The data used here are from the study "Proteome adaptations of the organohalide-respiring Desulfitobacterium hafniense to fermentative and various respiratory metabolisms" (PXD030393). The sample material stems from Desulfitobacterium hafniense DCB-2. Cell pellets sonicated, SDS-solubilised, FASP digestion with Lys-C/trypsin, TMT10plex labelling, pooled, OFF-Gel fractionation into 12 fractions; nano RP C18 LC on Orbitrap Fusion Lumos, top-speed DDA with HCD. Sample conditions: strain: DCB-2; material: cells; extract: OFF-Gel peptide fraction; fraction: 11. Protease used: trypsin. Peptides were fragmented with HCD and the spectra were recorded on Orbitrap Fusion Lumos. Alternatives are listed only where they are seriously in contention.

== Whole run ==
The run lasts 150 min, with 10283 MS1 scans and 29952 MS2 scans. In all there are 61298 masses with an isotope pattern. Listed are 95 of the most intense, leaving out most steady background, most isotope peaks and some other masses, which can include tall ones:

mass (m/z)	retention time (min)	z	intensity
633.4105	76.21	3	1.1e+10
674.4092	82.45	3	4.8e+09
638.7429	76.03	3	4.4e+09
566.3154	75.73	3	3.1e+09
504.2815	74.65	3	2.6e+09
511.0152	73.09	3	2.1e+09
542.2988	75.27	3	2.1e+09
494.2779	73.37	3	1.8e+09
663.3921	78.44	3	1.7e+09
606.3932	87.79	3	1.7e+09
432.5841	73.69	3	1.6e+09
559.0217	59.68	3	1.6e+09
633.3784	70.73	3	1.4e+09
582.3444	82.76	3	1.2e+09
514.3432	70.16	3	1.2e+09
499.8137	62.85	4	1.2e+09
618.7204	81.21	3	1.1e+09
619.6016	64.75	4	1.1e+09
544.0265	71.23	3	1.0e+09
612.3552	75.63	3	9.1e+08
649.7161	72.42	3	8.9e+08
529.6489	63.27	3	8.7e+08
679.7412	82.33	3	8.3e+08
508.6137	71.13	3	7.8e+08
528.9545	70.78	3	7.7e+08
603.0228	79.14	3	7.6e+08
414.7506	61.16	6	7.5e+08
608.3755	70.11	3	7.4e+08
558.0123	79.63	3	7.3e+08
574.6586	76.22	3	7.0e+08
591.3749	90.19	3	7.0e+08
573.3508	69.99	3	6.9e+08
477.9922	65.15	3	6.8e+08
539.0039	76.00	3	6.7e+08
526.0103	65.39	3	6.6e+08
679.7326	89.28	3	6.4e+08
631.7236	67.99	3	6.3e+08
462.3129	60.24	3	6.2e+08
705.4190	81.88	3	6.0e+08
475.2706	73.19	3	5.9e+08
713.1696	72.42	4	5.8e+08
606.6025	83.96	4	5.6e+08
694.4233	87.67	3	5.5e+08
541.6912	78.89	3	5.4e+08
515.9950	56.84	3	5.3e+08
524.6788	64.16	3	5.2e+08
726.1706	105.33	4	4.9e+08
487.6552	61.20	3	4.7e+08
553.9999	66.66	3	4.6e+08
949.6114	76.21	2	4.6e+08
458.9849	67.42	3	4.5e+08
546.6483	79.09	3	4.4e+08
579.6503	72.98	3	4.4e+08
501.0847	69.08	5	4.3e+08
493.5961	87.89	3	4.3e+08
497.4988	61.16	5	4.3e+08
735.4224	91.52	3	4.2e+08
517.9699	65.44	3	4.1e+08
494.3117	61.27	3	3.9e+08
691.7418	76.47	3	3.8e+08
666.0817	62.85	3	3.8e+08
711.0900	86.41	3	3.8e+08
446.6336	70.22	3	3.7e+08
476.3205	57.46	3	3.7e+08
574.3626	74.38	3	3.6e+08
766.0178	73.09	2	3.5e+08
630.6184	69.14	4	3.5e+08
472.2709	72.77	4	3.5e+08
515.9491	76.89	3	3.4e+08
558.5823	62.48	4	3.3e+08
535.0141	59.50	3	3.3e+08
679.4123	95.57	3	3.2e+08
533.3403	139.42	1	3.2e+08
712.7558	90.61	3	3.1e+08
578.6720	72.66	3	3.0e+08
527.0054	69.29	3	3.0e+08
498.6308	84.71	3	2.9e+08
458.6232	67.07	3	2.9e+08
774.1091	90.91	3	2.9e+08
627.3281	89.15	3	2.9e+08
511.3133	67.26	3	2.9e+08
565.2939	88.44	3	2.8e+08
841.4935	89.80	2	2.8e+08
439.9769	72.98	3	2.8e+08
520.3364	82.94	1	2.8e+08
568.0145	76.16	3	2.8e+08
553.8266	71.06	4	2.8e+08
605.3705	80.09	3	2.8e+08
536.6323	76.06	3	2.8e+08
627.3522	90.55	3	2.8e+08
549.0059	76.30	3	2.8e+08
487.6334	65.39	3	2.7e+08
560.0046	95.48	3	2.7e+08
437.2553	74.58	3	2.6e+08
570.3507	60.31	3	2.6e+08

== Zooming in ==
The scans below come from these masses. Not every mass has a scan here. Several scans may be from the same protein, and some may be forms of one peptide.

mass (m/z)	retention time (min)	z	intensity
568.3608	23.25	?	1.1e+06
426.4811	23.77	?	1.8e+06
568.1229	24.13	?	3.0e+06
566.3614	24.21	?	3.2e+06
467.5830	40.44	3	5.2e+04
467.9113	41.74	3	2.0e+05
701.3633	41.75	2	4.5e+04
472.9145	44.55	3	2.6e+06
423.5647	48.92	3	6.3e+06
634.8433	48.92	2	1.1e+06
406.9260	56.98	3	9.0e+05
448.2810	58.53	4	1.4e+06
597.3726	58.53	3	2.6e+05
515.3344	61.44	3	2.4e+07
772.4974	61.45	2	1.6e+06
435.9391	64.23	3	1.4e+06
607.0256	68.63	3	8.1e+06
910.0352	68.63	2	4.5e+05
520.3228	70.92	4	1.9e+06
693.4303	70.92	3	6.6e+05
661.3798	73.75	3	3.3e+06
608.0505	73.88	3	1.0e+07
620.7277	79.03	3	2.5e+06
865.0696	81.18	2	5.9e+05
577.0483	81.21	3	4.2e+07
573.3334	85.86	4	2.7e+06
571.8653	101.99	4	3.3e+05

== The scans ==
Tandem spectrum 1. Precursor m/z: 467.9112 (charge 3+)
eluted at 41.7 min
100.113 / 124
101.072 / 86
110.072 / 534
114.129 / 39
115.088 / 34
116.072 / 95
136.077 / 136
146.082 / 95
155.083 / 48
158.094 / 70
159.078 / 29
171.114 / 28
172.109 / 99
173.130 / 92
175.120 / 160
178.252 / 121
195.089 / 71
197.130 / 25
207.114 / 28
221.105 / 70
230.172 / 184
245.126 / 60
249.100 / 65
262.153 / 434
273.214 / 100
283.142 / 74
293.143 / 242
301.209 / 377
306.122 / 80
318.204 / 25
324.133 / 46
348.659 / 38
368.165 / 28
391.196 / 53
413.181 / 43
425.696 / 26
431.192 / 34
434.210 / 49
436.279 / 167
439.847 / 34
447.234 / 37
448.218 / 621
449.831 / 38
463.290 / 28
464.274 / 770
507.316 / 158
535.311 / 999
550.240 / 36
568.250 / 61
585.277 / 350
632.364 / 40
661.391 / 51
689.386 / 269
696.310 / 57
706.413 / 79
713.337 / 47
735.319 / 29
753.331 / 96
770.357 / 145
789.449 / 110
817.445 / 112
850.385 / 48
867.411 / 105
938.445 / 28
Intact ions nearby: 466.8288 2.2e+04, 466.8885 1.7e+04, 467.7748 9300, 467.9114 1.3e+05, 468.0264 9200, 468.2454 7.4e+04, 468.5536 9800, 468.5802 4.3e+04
Annotation: 101.072 imm. Q | 110.072 imm. H | 136.077 imm. Y | 155.083 int PG | 158.094 y(1)-NH3 | 175.120 y(1) | 195.089 int HG | 230.172 tag ion | 245.126 y(2)-NH3 | 262.153 y(2) | 273.214 a(1) | 283.142 int PGQ | 293.143 y(5) 2+ | 301.209 b(1) | 324.133 int HGQ(deam) | 348.659 y(6)-NH3 2+ | 391.196 y(3) | 425.696 y(8)-NH3 2+ | 431.192 y(4)-NH3 | 434.210 y(8) 2+ | 436.279 a(2) | 448.218 y(4) | 464.274 b(2) | 507.316 a(3) | 535.311 b(3) | 568.250 y(5)-NH3 | 585.277 y(5) | 632.364 b(4) | 661.391 a(5) | 689.386 b(5) | 696.310 y(6)-NH3 | 713.337 y(6) | 753.331 y(7)-NH3 | 770.357 y(7) | 789.449 a(6) | 817.445 b(6) | 850.385 y(8)-NH3 | 867.411 y(8) | 938.445 y(9)
Call: (tmt)-AYAPGQHGQ(deam)SR
Probability correct: 0.99

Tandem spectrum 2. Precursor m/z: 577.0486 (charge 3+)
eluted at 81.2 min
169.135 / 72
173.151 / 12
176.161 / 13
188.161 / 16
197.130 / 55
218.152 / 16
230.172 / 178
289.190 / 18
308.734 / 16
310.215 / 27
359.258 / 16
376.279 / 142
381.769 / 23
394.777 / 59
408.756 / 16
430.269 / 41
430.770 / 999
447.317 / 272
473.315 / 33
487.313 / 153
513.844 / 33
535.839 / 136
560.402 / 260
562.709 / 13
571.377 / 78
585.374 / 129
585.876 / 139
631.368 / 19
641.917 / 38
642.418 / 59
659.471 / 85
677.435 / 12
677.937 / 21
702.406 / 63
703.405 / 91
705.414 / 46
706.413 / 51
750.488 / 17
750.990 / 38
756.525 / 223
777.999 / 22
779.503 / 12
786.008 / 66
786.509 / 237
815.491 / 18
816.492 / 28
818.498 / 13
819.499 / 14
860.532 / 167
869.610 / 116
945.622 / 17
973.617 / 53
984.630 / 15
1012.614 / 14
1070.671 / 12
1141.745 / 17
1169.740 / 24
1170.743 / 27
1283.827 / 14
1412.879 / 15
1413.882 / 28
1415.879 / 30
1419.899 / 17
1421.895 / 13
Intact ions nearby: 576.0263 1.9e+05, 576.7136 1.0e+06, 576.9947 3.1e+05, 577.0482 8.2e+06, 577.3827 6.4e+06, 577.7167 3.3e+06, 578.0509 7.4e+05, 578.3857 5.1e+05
Annotation: 169.135 int PV-CO | 197.130 int PV | 230.172 tag ion | 310.215 int LPV | 376.279 y(1) | 430.770 b(4) 2+ | 447.317 y(2) | 487.313 b(5) 2+ | 535.839 b(6) 2+ | 560.402 y(3) | 571.377 parent-NH3 3+ | 585.374 b(7) 2+ | 585.876 b(7) 2+ isotope | 641.917 b(8) 2+ | 642.418 b(8) 2+ isotope | 659.471 y(4) | 677.435 b(9) 2+ | 756.525 y(5) | 860.532 b(4) | 869.610 y(6) | 945.622 a(5) | 973.617 b(5) | 984.630 y(7) | 1070.671 b(6) | 1141.745 a(7) | 1169.740 b(7) | 1170.743 b(7) isotope
Call: (tmt)-GK(tmt)TDLPVIAK(tmt)
Probability correct: 0.99

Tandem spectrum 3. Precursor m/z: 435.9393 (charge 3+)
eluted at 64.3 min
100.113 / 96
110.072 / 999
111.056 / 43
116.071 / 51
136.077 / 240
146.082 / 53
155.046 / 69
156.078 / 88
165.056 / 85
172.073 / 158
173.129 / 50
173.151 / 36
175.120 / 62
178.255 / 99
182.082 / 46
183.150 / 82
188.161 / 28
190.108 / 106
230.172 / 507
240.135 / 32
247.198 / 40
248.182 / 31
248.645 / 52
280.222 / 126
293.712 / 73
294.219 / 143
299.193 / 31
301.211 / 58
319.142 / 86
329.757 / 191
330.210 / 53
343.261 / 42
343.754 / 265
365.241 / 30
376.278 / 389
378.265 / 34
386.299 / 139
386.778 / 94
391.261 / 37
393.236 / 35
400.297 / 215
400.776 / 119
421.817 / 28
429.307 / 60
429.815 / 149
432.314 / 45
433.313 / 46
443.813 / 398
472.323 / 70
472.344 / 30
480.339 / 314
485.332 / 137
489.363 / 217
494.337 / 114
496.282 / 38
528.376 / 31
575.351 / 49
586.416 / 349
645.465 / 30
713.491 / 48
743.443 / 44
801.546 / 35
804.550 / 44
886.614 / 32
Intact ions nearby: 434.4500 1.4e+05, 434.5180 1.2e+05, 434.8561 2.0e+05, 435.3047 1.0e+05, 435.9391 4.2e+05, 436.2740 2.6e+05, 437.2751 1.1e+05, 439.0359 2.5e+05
Annotation: 110.072 imm. H | 136.077 imm. Y | 182.082 y(1) | 230.172 tag ion | 294.219 b(1) 2+ | 319.142 y(2) | 343.754 b(2) 2+ | 400.297 b(3) 2+ | 443.813 b(4) 2+ | 485.332 b(5)-H2O 2+ | 494.337 b(5) 2+ | 886.614 b(4)
Call: (tmt)-K(tmt)VLSTHY
Probability correct: 0.95

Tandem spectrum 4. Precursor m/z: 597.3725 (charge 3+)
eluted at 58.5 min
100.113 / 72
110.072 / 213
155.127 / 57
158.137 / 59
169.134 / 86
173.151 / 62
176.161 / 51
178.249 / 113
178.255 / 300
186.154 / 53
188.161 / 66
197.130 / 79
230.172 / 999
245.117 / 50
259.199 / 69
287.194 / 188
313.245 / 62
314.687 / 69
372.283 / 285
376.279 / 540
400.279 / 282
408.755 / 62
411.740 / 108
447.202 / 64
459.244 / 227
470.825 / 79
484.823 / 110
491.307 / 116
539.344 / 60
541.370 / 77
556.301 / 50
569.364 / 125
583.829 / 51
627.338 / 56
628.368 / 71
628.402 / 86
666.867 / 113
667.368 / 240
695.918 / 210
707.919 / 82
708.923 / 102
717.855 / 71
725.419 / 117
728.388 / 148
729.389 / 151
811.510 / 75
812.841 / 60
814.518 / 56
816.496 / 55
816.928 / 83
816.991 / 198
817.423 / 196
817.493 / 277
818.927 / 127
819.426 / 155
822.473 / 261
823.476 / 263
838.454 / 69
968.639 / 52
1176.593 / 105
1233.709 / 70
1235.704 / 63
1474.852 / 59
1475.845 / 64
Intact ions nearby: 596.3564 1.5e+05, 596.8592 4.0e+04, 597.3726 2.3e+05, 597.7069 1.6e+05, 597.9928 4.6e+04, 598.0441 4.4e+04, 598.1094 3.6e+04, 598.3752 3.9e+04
Annotation: 110.072 imm. H | 230.172 tag ion | 259.199 a(1) | 287.194 b(1) | 314.687 y(3) 2+ | 372.283 a(2) | 376.279 y(1) | 400.279 b(2) | 411.740 y(5) 2+ | 447.202 int PPHD | 484.823 b(6) 2+ | 491.307 y(2) | 569.364 int PGGK(tmt) | 628.368 y(3) | 695.918 y(9) 2+ | 707.919 b(10) 2+ | 725.419 y(4) | 822.473 y(5) | 823.476 y(5) isotope | 968.639 b(6)
Call: (tmt)-GLPGGK(tmt)PPHDK(tmt)
Probability correct: 0.99

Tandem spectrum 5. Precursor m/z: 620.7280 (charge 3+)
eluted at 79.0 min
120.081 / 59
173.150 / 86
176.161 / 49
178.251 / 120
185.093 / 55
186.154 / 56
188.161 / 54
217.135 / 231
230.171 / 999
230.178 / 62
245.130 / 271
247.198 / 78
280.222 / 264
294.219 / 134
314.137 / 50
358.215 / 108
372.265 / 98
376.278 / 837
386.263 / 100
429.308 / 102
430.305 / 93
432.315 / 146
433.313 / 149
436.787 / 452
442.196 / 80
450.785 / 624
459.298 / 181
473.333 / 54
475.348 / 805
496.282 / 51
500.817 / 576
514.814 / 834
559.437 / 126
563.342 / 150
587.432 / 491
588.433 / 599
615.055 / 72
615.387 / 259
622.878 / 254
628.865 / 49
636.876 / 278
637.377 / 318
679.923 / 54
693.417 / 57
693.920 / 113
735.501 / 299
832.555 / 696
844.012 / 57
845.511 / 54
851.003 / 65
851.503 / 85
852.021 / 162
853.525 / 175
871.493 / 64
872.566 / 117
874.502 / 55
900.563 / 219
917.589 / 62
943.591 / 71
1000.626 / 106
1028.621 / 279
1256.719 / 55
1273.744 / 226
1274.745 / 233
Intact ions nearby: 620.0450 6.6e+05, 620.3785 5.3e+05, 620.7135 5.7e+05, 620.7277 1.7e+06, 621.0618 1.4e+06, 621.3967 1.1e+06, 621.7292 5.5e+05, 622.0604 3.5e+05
Annotation: 120.081 imm. F | 185.093 int PS | 217.135 int PF-CO | 230.171 tag ion | 245.130 int PF | 294.219 b(1) 2+ | 314.137 int PSE | 358.215 int PFI | 376.278 y(1) | 386.263 b(3) 2+ | 442.196 int PSEQ | 450.785 b(4) 2+ | 475.348 y(2) | 514.814 b(5) 2+ | 559.437 a(1) | 563.342 b(6) 2+ | 587.432 b(1) | 588.433 y(3) | 615.055 parent-NH3 3+ | 628.865 y(9)-NH3 2+ | 636.876 b(7) 2+ | 637.377 y(9) 2+ | 693.417 b(8) 2+ | 735.501 y(4) | 832.555 y(5) | 872.566 a(4) | 900.563 b(4) | 943.591 y(6)-NH3 | 1000.626 a(5) | 1028.621 b(5) | 1256.719 y(9)-NH3 | 1273.744 y(9) | 1274.745 y(9) isotope
Call: (tmt)-K(tmt)PSEQPFIVK(tmt)
Probability correct: 0.99

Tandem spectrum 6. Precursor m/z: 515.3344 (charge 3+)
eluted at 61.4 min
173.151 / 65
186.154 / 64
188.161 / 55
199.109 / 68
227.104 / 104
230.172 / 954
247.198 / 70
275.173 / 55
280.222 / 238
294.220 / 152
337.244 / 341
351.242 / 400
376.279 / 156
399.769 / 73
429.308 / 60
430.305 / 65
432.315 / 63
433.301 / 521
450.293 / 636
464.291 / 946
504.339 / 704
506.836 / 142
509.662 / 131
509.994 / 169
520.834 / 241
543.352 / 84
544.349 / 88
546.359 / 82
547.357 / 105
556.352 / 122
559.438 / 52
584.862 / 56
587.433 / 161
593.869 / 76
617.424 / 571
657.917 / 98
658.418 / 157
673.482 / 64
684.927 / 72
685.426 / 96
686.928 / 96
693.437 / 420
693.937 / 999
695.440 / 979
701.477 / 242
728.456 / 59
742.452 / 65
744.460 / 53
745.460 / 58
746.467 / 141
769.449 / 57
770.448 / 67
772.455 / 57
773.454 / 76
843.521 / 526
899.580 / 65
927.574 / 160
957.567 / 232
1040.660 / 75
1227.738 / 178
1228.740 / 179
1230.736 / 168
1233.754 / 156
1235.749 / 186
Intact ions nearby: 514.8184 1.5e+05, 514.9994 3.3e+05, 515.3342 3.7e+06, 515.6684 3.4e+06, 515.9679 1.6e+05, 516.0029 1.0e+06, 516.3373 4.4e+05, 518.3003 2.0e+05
Annotation: 199.109 int PE-CO | 227.104 int PE | 230.172 tag ion | 294.220 b(1) 2+ | 351.242 b(2) 2+ | 376.279 y(1) | 399.769 b(3) 2+ | 433.301 y(2) | 464.291 b(4) 2+ | 504.339 y(3) | 509.662 parent-NH3 3+ | 509.994 parent-NH3 3+ isotope | 520.834 b(5) 2+ | 556.352 b(6) 2+ | 559.438 a(1) | 584.862 b(7) 2+ | 587.433 b(1) | 617.424 y(4) | 673.482 a(2) | 701.477 b(2) | 728.456 y(5)-H2O | 746.467 y(5) | 843.521 y(6) | 899.580 a(4) | 927.574 b(4) | 957.567 y(7) | 1040.660 b(5)
Call: (tmt)-K(tmt)NPELAGK(tmt)
Probability correct: 0.99

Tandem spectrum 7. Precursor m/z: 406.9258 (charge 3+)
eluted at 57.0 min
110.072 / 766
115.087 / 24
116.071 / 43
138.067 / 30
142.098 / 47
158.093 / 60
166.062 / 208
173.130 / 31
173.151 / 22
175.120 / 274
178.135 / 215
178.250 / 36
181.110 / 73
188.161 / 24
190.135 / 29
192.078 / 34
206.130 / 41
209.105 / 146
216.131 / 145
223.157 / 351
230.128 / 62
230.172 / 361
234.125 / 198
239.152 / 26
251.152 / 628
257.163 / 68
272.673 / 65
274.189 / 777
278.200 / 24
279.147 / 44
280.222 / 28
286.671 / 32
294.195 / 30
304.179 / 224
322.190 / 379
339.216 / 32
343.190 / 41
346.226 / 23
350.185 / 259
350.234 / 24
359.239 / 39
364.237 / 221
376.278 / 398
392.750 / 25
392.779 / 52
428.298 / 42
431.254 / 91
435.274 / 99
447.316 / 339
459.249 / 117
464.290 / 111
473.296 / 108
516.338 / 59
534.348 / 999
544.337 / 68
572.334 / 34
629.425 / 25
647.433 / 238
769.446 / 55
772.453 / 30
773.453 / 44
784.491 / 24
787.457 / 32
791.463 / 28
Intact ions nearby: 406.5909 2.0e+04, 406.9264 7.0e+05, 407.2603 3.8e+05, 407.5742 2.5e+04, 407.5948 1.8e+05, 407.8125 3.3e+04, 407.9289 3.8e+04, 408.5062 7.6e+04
Annotation: 110.072 imm. H | 181.110 int AH-CO | 209.105 int AH | 223.157 a(2) | 230.172 tag ion | 251.152 b(2) | 286.671 b(5) 2+ | 322.190 int HLA | 346.226 b(3)-H2O | 364.237 b(3) | 376.278 y(1) | 392.750 y(5) 2+ | 435.274 b(4) | 447.316 y(2) | 459.249 int HLAH | 516.338 y(3)-H2O | 534.348 y(3) | 544.337 y(8)-H2O 2+ | 572.334 b(5) | 629.425 y(4)-H2O | 647.433 y(4) | 772.453 b(7) | 784.491 y(5)
Call: LHLAHISAK(tmt)
Probability correct: 0.99

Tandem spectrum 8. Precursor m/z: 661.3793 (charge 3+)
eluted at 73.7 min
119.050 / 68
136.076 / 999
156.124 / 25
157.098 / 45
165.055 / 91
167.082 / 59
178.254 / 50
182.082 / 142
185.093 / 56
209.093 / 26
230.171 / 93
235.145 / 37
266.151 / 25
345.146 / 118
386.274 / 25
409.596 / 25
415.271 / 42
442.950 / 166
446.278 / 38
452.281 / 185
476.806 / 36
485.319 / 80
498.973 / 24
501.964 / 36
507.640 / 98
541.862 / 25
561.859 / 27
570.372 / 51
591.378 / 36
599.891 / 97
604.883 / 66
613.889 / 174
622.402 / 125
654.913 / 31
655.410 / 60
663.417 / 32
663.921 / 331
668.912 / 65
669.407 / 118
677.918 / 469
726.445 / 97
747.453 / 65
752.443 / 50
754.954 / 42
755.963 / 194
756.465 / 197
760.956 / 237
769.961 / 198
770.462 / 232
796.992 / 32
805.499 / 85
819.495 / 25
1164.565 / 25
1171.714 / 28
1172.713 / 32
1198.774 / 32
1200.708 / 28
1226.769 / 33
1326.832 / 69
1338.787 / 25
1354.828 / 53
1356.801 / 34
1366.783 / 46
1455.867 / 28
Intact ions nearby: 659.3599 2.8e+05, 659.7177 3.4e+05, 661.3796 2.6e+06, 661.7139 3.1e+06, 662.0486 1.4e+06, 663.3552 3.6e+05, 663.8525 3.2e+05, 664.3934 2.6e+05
Annotation: 136.076 imm. Y | 157.098 int PS-CO | 167.082 int PS-H2O | 182.082 y(1) | 185.093 int PS | 230.171 tag ion | 345.146 y(2) | 386.274 b(1) | 476.806 b(4)-NH3 2+ | 485.319 b(4) 2+ | 541.862 b(5) 2+ | 561.859 b(6)-NH3 2+ | 570.372 b(6) 2+ | 604.883 b(7)-H2O 2+ | 613.889 b(7) 2+ | 668.912 b(8)-H2O 2+ | 669.407 b(8)-NH3 2+ | 677.918 b(8) 2+ | 726.445 b(9) 2+ | 760.956 b(10)-H2O 2+ | 769.961 b(10) 2+ | 770.462 b(10) 2+ isotope | 819.495 b(11) 2+ | 1198.774 a(7) | 1226.769 b(7) | 1326.832 a(8) | 1354.828 b(8)
Call: (tmt)-RK(tmt)PELGSQPSVYY
Probability correct: 0.99

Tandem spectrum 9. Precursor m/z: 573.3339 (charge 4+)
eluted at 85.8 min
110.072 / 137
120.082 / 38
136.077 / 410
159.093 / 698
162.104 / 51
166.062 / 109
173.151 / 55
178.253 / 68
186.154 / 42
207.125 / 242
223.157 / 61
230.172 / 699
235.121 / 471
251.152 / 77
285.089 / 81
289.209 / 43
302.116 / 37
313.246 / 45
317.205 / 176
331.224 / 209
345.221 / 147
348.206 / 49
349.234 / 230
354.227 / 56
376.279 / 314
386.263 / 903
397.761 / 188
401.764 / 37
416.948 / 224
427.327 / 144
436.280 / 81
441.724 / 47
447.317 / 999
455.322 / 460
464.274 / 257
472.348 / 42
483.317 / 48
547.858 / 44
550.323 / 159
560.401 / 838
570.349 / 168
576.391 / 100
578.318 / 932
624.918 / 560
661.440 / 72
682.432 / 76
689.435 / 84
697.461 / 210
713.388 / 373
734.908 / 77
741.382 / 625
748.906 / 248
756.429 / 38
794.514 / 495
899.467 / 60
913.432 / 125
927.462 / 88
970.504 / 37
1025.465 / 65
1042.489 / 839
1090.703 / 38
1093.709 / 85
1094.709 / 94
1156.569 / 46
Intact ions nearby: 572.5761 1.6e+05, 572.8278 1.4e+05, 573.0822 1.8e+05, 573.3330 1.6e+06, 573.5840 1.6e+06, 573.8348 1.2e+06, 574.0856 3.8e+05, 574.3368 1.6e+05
Annotation: 110.072 imm. H | 120.082 imm. F | 136.077 imm. Y | 159.093 imm. W | 207.125 int PH-CO | 223.157 int HL-CO | 230.172 tag ion | 235.121 int PH | 251.152 int HL | 289.209 a(1) | 302.116 int WD | 317.205 b(1) | 348.206 int PHL | 349.234 y(4) 2+ | 376.279 y(1) | 397.761 y(5) 2+ | 416.948 y(7) 3+ | 427.327 int PK(tmt)-CO | 436.280 a(2) | 447.317 y(2) | 455.322 int PK(tmt) | 464.274 b(2) | 550.323 a(3) | 560.401 y(3) | 570.349 int DPK(tmt) | 576.391 y(6) 2+ | 578.318 b(3) | 624.918 y(7) 2+ | 682.432 y(8) 2+ | 689.435 int PK(tmt)PH | 697.461 y(4) | 713.388 a(4) | 741.382 b(4) | 748.906 b(8) 2+ | 756.429 int WDPK(tmt) | 794.514 y(5) | 899.467 a(5) | 927.462 b(5) | 1025.465 b(6)-NH3 | 1042.489 b(6)
Call: (tmt)-SFNYWDPK(tmt)PHLAK(tmt)
Probability correct: 0.99

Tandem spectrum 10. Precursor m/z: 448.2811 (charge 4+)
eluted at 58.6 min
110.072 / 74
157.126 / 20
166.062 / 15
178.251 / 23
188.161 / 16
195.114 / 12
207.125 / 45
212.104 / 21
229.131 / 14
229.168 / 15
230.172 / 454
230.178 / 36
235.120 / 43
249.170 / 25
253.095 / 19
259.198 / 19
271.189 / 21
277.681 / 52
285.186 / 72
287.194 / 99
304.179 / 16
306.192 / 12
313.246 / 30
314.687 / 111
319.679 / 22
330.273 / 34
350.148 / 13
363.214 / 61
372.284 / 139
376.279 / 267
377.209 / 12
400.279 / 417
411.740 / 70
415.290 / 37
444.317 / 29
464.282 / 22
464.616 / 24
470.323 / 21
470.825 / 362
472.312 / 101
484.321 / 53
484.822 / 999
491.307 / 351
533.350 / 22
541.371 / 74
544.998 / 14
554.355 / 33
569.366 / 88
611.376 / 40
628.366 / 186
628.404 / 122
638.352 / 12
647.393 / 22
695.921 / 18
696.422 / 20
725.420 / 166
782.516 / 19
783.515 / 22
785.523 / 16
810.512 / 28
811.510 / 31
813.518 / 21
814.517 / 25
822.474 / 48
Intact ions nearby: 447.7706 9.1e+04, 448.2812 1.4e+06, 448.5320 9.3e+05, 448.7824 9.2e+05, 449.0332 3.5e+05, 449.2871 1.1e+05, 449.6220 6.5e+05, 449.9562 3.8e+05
The same neutral mass as scan 4, at another charge and at about the same time. Shared peaks include that scan's y(1), y(2), y(3), y(3) 2+, y(4), y(5), y(5) 2+ and y(9) 2+.
Annotation: 110.072 imm. H | 195.114 int PP | 207.125 int PH-CO | 212.104 int PGG | 230.172 tag ion | 235.120 int PH | 253.095 int HD | 259.198 a(1) | 287.194 b(1) | 314.687 y(3) 2+ | 350.148 int PHD | 363.214 y(4) 2+ | 372.284 a(2) | 376.279 y(1) | 400.279 b(2) | 411.740 y(5) 2+ | 415.290 int GK(tmt) | 464.282 y(9) 3+ | 464.616 y(9) 3+ isotope | 472.312 int GGK(tmt) | 484.822 b(6) 2+ | 491.307 y(2) | 533.350 b(7) 2+ | 554.355 b(4) | 569.366 int PGGK(tmt) | 611.376 b(5) | 628.366 y(3) | 647.393 y(8) 2+ | 695.921 y(9) 2+ | 696.422 y(9) 2+ isotope | 725.420 y(4) | 822.474 y(5)
Call: (tmt)-GLPGGK(tmt)PPHDK(tmt)
Probability correct: 0.99

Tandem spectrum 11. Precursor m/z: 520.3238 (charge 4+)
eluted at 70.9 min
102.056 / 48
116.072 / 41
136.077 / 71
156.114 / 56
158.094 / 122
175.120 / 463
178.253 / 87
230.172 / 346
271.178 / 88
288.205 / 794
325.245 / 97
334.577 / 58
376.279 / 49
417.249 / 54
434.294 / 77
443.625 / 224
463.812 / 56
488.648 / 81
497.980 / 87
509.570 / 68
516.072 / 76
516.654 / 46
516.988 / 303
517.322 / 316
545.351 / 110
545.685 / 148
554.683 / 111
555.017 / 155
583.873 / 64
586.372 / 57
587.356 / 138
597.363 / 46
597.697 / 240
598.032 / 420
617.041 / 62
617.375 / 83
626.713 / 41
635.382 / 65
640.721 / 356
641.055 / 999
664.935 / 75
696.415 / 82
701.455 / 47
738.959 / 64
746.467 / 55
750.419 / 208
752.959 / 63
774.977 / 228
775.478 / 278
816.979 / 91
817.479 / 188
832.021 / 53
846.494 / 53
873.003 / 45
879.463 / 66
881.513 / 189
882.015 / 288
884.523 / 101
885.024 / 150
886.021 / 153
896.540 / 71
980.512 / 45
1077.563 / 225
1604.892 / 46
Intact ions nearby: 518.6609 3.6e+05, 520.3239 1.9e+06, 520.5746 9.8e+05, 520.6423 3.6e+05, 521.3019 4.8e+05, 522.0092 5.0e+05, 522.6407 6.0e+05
Annotation: 102.056 imm. E | 136.077 imm. Y | 158.094 y(1)-NH3 | 175.120 y(1) | 230.172 tag ion | 271.178 y(2)-NH3 | 288.205 y(2) | 334.577 b(3) 3+ | 417.249 y(3) | 443.625 b(6) 3+ | 497.980 b(7) 3+ | 516.072 parent-NH3 4+ | 516.988 b(8) 3+ | 517.322 b(8) 3+ isotope | 554.683 b(9) 3+ | 555.017 b(9) 3+ isotope | 587.356 y(5) | 597.697 b(10) 3+ | 598.032 y(11) 3+ | 664.935 b(6) 2+ | 746.467 b(7) 2+ | 750.419 y(6) | 774.977 b(8) 2+ | 775.478 b(8) 2+ isotope | 879.463 y(7) | 896.540 y(11) 2+ | 980.512 y(8) | 1077.563 y(9)
Call: (tmt)-GK(tmt)K(tmt)PTEYGIQ(deam)LR
Probability correct: 0.99

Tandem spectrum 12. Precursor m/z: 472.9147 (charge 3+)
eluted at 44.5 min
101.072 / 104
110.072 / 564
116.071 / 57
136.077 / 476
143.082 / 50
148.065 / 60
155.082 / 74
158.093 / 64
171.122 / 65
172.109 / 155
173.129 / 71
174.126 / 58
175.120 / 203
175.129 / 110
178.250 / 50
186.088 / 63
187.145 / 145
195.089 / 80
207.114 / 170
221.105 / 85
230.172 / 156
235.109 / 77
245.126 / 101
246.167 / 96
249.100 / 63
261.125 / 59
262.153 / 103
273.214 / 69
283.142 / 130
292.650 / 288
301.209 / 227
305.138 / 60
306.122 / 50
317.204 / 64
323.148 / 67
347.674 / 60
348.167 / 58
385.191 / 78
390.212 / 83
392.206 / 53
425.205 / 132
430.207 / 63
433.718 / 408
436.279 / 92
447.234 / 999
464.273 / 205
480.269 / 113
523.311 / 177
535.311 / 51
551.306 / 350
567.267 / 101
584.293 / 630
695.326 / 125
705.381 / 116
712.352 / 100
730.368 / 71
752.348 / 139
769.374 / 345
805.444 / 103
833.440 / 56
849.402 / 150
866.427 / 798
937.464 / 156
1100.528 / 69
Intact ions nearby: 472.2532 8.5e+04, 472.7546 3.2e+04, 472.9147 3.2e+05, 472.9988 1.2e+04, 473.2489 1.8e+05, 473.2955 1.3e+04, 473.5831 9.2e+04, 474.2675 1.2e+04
Annotation: no assignments
Call: none found

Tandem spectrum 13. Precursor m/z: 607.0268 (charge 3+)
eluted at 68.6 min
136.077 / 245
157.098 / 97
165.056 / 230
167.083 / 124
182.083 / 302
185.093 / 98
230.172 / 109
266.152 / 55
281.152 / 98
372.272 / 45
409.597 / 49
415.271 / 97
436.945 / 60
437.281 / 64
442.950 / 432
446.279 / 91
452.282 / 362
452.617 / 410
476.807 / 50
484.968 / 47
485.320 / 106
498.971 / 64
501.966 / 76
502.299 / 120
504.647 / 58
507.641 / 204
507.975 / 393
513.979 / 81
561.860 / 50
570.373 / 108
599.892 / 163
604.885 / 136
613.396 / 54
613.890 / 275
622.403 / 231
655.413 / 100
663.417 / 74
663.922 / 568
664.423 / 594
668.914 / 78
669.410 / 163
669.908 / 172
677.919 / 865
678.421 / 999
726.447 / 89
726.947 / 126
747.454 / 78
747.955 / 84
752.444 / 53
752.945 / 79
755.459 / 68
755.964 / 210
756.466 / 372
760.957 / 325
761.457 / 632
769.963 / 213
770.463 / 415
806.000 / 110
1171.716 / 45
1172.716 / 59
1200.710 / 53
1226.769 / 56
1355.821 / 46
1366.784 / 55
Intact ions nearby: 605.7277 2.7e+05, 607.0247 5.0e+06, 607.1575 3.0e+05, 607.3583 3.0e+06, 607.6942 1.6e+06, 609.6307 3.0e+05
Compared with scan 8, this peptide measures about 163.06 Da lighter. Recurring here: scan 8's b(4) 2+, b(6) 2+, b(7), b(7) 2+, b(8) 2+, b(9) 2+, b(10) 2+ and y(1).
Annotation: 136.077 imm. Y | 182.083 y(1) | 230.172 tag ion | 281.152 y(2) | 372.272 b(2) 2+ | 476.807 b(4)-NH3 2+ | 485.320 b(4) 2+ | 561.860 b(6)-NH3 2+ | 570.373 b(6) 2+ | 604.885 b(7)-H2O 2+ | 613.890 b(7) 2+ | 668.914 b(8)-H2O 2+ | 669.410 b(8)-NH3 2+ | 669.908 b(8)-NH3 2+ isotope | 677.919 b(8) 2+ | 678.421 b(8) 2+ isotope | 726.447 b(9) 2+ | 726.947 b(9) 2+ isotope | 760.957 b(10)-H2O 2+ | 769.963 b(10) 2+ | 1226.769 b(7)
Call: (tmt)-RK(tmt)PELGSQPSVY
Probability correct: 0.99

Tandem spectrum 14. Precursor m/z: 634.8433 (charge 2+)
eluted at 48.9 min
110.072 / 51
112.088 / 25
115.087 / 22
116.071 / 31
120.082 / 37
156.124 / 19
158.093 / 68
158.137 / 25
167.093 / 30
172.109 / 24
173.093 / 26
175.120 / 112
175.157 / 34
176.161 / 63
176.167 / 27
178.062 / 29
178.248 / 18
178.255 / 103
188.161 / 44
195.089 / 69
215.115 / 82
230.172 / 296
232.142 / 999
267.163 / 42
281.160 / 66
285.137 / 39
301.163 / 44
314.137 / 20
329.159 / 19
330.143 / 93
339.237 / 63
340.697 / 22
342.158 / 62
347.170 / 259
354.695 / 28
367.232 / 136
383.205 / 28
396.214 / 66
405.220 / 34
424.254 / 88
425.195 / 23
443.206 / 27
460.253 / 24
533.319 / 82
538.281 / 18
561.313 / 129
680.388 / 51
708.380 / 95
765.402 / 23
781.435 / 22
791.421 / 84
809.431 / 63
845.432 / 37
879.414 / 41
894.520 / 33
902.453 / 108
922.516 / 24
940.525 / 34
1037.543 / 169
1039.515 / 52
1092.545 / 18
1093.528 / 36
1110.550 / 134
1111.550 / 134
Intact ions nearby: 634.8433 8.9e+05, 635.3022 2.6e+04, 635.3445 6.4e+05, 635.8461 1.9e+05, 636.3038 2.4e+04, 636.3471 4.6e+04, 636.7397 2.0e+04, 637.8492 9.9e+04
Annotation: 110.072 imm. H | 112.088 imm. R-NH3 | 120.082 imm. F | 158.093 y(1)-NH3 | 167.093 int GH-CO | 175.120 y(1) | 195.089 int GH | 215.115 y(2)-NH3 | 230.172 tag ion | 232.142 y(2) | 285.137 int HF | 329.159 y(3)-H2O | 330.143 y(3)-NH3 | 339.237 a(1) | 342.158 int GHF | 347.170 y(3) | 354.695 b(4) 2+ | 367.232 b(1) | 396.214 b(5)-H2O 2+ | 405.220 b(5) 2+ | 424.254 b(2) | 443.206 int GHFT | 460.253 y(4) | 533.319 a(3) | 561.313 b(3) | 680.388 a(4) | 708.380 b(4) | 781.435 a(5) | 791.421 b(5)-H2O | 809.431 b(5) | 845.432 y(7) | 894.520 a(6) | 902.453 y(8) | 922.516 b(6) | 1037.543 b(7)
Call: (tmt)-HGHFTIN(deam)GR
Probability correct: 0.99

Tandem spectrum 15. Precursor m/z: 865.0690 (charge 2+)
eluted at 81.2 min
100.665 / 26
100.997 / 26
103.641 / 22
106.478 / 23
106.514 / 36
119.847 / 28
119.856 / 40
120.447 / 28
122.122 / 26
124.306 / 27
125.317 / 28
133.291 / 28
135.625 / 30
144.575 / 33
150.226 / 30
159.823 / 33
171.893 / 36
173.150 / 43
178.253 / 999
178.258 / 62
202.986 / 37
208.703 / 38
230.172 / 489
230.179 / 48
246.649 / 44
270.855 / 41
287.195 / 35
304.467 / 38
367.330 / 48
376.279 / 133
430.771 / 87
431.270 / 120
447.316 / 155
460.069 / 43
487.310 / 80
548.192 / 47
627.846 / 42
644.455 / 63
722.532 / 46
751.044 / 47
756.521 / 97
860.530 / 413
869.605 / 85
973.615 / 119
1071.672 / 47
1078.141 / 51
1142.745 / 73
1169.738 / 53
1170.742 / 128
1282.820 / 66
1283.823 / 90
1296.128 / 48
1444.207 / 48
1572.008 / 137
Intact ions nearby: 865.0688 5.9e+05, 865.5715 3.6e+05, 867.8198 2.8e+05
Same neutral mass as scan 2, at another charge and at about the same time. Recurring here: scan 2's b(4), b(5), b(5) 2+, b(7), y(1), y(2), y(5) and y(6).
Annotation: 230.172 tag ion | 287.195 b(1) | 376.279 y(1) | 447.316 y(2) | 487.310 b(5) 2+ | 644.455 b(2) | 756.521 y(5) | 860.530 b(4) | 869.605 y(6) | 973.615 b(5) | 1169.738 b(7) | 1282.820 b(8) | 1283.823 b(8) isotope
Call: (tmt)-GK(tmt)TDLPVIAK(tmt)
Probability correct: 0.99

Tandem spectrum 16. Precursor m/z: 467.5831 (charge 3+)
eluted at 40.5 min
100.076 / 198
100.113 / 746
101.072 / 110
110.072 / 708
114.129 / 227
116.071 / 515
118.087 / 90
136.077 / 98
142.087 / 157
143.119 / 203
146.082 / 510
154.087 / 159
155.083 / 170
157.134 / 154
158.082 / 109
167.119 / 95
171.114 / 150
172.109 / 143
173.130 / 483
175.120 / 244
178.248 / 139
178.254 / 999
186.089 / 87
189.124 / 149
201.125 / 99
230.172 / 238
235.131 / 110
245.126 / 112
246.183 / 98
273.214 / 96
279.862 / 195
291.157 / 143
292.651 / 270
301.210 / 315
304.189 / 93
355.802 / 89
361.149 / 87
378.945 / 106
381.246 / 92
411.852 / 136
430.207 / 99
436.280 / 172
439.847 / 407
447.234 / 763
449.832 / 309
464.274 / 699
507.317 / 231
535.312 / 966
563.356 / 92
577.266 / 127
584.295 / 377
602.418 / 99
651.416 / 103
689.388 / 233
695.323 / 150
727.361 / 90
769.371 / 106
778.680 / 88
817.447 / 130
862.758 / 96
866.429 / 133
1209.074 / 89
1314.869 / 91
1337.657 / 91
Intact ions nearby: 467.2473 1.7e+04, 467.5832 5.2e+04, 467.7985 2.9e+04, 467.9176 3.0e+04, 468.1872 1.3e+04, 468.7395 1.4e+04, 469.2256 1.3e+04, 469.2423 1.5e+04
Against scan 1, this peptide measures about 0.98 Da lighter. Shared peaks include that scan's b(1), b(2), b(3), b(5), b(6) and y(1). Shifted by that mass, divided by the ion's charge: scan 1's y(4) to 447.234, y(5) to 584.295, y(5) 2+ to 292.651, y(7) to 769.371, y(8) to 866.429.
Annotation: 101.072 imm. Q | 110.072 imm. H | 136.077 imm. Y | 155.083 int PG | 175.120 y(1) | 186.089 int GQ | 230.172 tag ion | 245.126 y(2)-NH3 | 273.214 a(1) | 292.651 y(5) 2+ | 301.210 b(1) | 430.207 y(4)-NH3 | 436.280 a(2) | 447.234 y(4) | 464.274 b(2) | 507.317 a(3) | 535.312 b(3) | 584.295 y(5) | 689.388 b(5) | 695.323 y(6)-NH3 | 769.371 y(7) | 817.447 b(6) | 866.429 y(8)
Call: (tmt)-AYAPGQHGQSR
Probability correct: 0.99

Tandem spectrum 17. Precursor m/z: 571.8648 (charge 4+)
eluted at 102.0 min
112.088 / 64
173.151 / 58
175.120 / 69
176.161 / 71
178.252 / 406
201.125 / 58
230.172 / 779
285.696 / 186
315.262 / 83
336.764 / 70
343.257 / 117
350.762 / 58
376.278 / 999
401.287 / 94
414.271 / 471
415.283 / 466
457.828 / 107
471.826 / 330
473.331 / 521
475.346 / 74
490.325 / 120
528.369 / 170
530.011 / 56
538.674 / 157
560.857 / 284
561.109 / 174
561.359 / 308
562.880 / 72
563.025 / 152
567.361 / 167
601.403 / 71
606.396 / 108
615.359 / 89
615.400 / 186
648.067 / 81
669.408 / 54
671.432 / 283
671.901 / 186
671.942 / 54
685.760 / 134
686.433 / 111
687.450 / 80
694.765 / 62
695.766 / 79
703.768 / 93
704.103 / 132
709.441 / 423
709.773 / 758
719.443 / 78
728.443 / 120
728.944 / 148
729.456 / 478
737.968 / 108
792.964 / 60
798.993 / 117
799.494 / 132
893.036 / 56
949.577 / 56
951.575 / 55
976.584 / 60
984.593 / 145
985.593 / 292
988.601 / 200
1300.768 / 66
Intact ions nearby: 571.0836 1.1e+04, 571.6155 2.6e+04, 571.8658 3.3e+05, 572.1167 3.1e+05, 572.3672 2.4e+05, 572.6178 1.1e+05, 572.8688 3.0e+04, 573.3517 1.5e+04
Annotation: 112.088 imm. R-NH3 | 201.125 int LS | 230.172 tag ion | 285.696 y(3) 2+ | 315.262 a(1) | 343.257 b(1) | 350.762 b(2) 2+ | 376.278 y(1) | 414.271 y(5) 2+ | 415.283 b(3) 2+ | 471.826 b(4) 2+ | 473.331 y(2) | 528.369 b(5) 2+ | 538.674 b(10) 3+ | 562.880 b(6)-H2O 2+ | 567.361 parent-H2O 4+ | 606.396 b(7)-H2O 2+ | 615.359 y(9) 2+ | 615.400 b(7) 2+ | 648.067 y(13) 3+ | 671.432 y(4) | 671.901 y(10) 2+ | 671.942 b(8) 2+ | 719.443 y(11)-H2O 2+ | 728.443 y(11) 2+ | 728.944 y(11) 2+ isotope | 729.456 b(9) 2+ | 792.964 y(12) 2+ | 798.993 b(10)-NH3 2+ | 799.494 b(10)-NH3 2+ isotope
Call: (tmt)-LK(tmt)EILSSLDRTPPK(tmt)
Probability correct: 0.99

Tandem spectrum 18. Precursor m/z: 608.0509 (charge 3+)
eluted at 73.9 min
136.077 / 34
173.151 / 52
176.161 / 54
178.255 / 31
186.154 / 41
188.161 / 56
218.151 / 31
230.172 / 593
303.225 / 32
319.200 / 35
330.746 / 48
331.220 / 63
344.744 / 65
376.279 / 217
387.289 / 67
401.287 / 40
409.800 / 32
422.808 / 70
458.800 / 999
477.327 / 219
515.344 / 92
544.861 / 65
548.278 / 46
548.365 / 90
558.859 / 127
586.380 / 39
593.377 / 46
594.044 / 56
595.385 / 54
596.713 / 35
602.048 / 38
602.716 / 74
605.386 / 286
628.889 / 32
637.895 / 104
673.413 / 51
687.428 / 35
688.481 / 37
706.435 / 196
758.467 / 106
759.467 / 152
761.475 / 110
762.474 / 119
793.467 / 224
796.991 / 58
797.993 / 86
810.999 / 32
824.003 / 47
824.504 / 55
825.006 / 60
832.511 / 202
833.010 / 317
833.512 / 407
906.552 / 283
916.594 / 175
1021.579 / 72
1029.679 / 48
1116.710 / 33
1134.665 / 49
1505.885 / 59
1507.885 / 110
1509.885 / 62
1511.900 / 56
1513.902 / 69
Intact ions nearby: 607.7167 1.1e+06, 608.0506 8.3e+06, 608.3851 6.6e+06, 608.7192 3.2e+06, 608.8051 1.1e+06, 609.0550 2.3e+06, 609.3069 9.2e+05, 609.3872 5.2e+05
Annotation: 230.172 tag ion | 303.225 a(1) | 331.220 b(1) | 344.744 b(2) 2+ | 376.279 y(1) | 401.287 b(3) 2+ | 458.800 b(4) 2+ | 477.327 y(2) | 515.344 b(5) 2+ | 548.365 y(3) | 558.859 b(6) 2+ | 586.380 int K(tmt)LD | 602.048 parent-H2O 3+ | 605.386 y(4) | 628.889 b(8)-H2O 2+ | 637.895 b(8) 2+ | 673.413 b(9) 2+ | 688.481 b(2) | 706.435 y(5) | 793.467 y(6) | 906.552 y(7) | 916.594 b(4) | 1021.579 y(8) | 1029.679 b(5) | 1116.710 b(6) | 1134.665 y(9)
Call: (tmt)-TK(tmt)LDLSTGATK(tmt)
Probability correct: 0.99

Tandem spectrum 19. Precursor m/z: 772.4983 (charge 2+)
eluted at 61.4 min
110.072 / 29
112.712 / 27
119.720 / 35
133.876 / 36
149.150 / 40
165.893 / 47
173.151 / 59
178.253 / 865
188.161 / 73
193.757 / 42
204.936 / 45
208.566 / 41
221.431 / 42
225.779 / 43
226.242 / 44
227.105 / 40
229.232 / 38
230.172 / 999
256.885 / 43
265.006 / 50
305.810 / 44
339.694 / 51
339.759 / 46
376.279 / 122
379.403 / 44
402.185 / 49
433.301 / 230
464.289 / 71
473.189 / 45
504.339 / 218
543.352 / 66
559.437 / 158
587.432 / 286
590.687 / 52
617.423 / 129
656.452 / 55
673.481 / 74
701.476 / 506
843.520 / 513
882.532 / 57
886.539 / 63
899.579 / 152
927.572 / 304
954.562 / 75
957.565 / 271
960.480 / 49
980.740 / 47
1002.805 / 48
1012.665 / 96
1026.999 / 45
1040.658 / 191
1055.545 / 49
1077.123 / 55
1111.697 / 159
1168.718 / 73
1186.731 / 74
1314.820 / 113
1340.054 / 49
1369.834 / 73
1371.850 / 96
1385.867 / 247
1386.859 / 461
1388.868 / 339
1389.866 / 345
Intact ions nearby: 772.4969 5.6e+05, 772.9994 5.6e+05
The same neutral mass as scan 6, at another charge and at about the same time. The peaks in common include that scan's b(4) 2+, b(5), y(1), y(2), y(3), y(4), y(6) and y(7).
Annotation: 230.172 tag ion | 376.279 y(1) | 433.301 y(2) | 464.289 b(4) 2+ | 504.339 y(3) | 559.437 a(1) | 587.432 b(1) | 617.423 y(4) | 673.481 a(2) | 701.476 b(2) | 843.520 y(6) | 899.579 a(4) | 927.572 b(4) | 957.565 y(7) | 1012.665 a(5) | 1040.658 b(5) | 1111.697 b(6) | 1168.718 b(7)
Call: (tmt)-K(tmt)NPELAGK(tmt)
Probability correct: 0.99

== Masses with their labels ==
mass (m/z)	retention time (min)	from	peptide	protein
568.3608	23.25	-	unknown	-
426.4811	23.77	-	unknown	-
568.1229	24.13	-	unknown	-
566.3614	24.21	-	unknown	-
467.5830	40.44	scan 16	(tmt)-AYAPGQHGQSR	rpsD
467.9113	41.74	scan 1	(tmt)-AYAPGQHGQ(deam)SR	rpsD
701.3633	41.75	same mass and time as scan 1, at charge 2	(tmt)-AYAPGQHGQ(deam)SR	rpsD
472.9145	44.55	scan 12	unknown	-
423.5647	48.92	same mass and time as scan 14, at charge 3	(tmt)-HGHFTIN(deam)GR	rpsD
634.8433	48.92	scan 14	(tmt)-HGHFTIN(deam)GR	rpsD
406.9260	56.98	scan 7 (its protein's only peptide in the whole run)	LHLAHISAK(tmt)	pyrC (rests on one peptide)
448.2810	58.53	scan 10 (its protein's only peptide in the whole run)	(tmt)-GLPGGK(tmt)PPHDK(tmt)	ABC transporter related (B8FSR6) (rests on one peptide)
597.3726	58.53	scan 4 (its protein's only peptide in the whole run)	(tmt)-GLPGGK(tmt)PPHDK(tmt)	ABC transporter related (B8FSR6) (rests on one peptide)
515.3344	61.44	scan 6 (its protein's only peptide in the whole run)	(tmt)-K(tmt)NPELAGK(tmt)	DUF169 domain-containing protein (B8FSS2) (rests on one peptide)
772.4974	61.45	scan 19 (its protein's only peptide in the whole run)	(tmt)-K(tmt)NPELAGK(tmt)	DUF169 domain-containing protein (B8FSS2) (rests on one peptide)
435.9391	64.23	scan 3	(tmt)-K(tmt)VLSTHY	4Fe-4S ferredoxin iron-sulfur binding domain protein (B8G0Q8)
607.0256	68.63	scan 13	(tmt)-RK(tmt)PELGSQPSVY	4Fe-4S ferredoxin iron-sulfur binding domain protein (B8G0Q8)
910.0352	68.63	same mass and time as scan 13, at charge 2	(tmt)-RK(tmt)PELGSQPSVY	4Fe-4S ferredoxin iron-sulfur binding domain protein (B8G0Q8)
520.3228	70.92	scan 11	(tmt)-GK(tmt)K(tmt)PTEYGIQ(deam)LR	rpsD
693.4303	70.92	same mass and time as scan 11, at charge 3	(tmt)-GK(tmt)K(tmt)PTEYGIQ(deam)LR	rpsD
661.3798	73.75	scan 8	(tmt)-RK(tmt)PELGSQPSVYY	4Fe-4S ferredoxin iron-sulfur binding domain protein (B8G0Q8)
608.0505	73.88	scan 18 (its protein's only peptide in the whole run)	(tmt)-TK(tmt)LDLSTGATK(tmt)	LiaI-LiaF-like transmembrane region domain-containing protein (B8G176) (rests on one peptide)
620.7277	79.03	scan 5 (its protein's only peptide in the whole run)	(tmt)-K(tmt)PSEQPFIVK(tmt)	Transcriptional regulator, CdaR (B8FUX3) (rests on one peptide)
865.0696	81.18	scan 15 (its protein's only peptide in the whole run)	(tmt)-GK(tmt)TDLPVIAK(tmt)	pyrD (rests on one peptide)
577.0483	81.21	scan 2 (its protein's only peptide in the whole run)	(tmt)-GK(tmt)TDLPVIAK(tmt)	pyrD (rests on one peptide)
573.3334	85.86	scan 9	(tmt)-SFNYWDPK(tmt)PHLAK(tmt)	4Fe-4S ferredoxin iron-sulfur binding domain protein (B8G0Q8)
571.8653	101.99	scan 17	(tmt)-LK(tmt)EILSSLDRTPPK(tmt)	rpsD

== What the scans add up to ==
- Scans 1, 11, 14, 16 and 17: 4 peptides of Small ribosomal subunit protein uS4 (rpsD, B8G1Z3). These scans cover residues 37-59, 123-131 and 158-171 of its 208 residues.
- Scans 3, 8, 9 and 13: 4 peptides of 4Fe-4S ferredoxin iron-sulfur binding domain protein (Dhaf_0259, B8G0Q8). These scans cover residues 169-181, 234-240 and 244-256 of its 264 residues.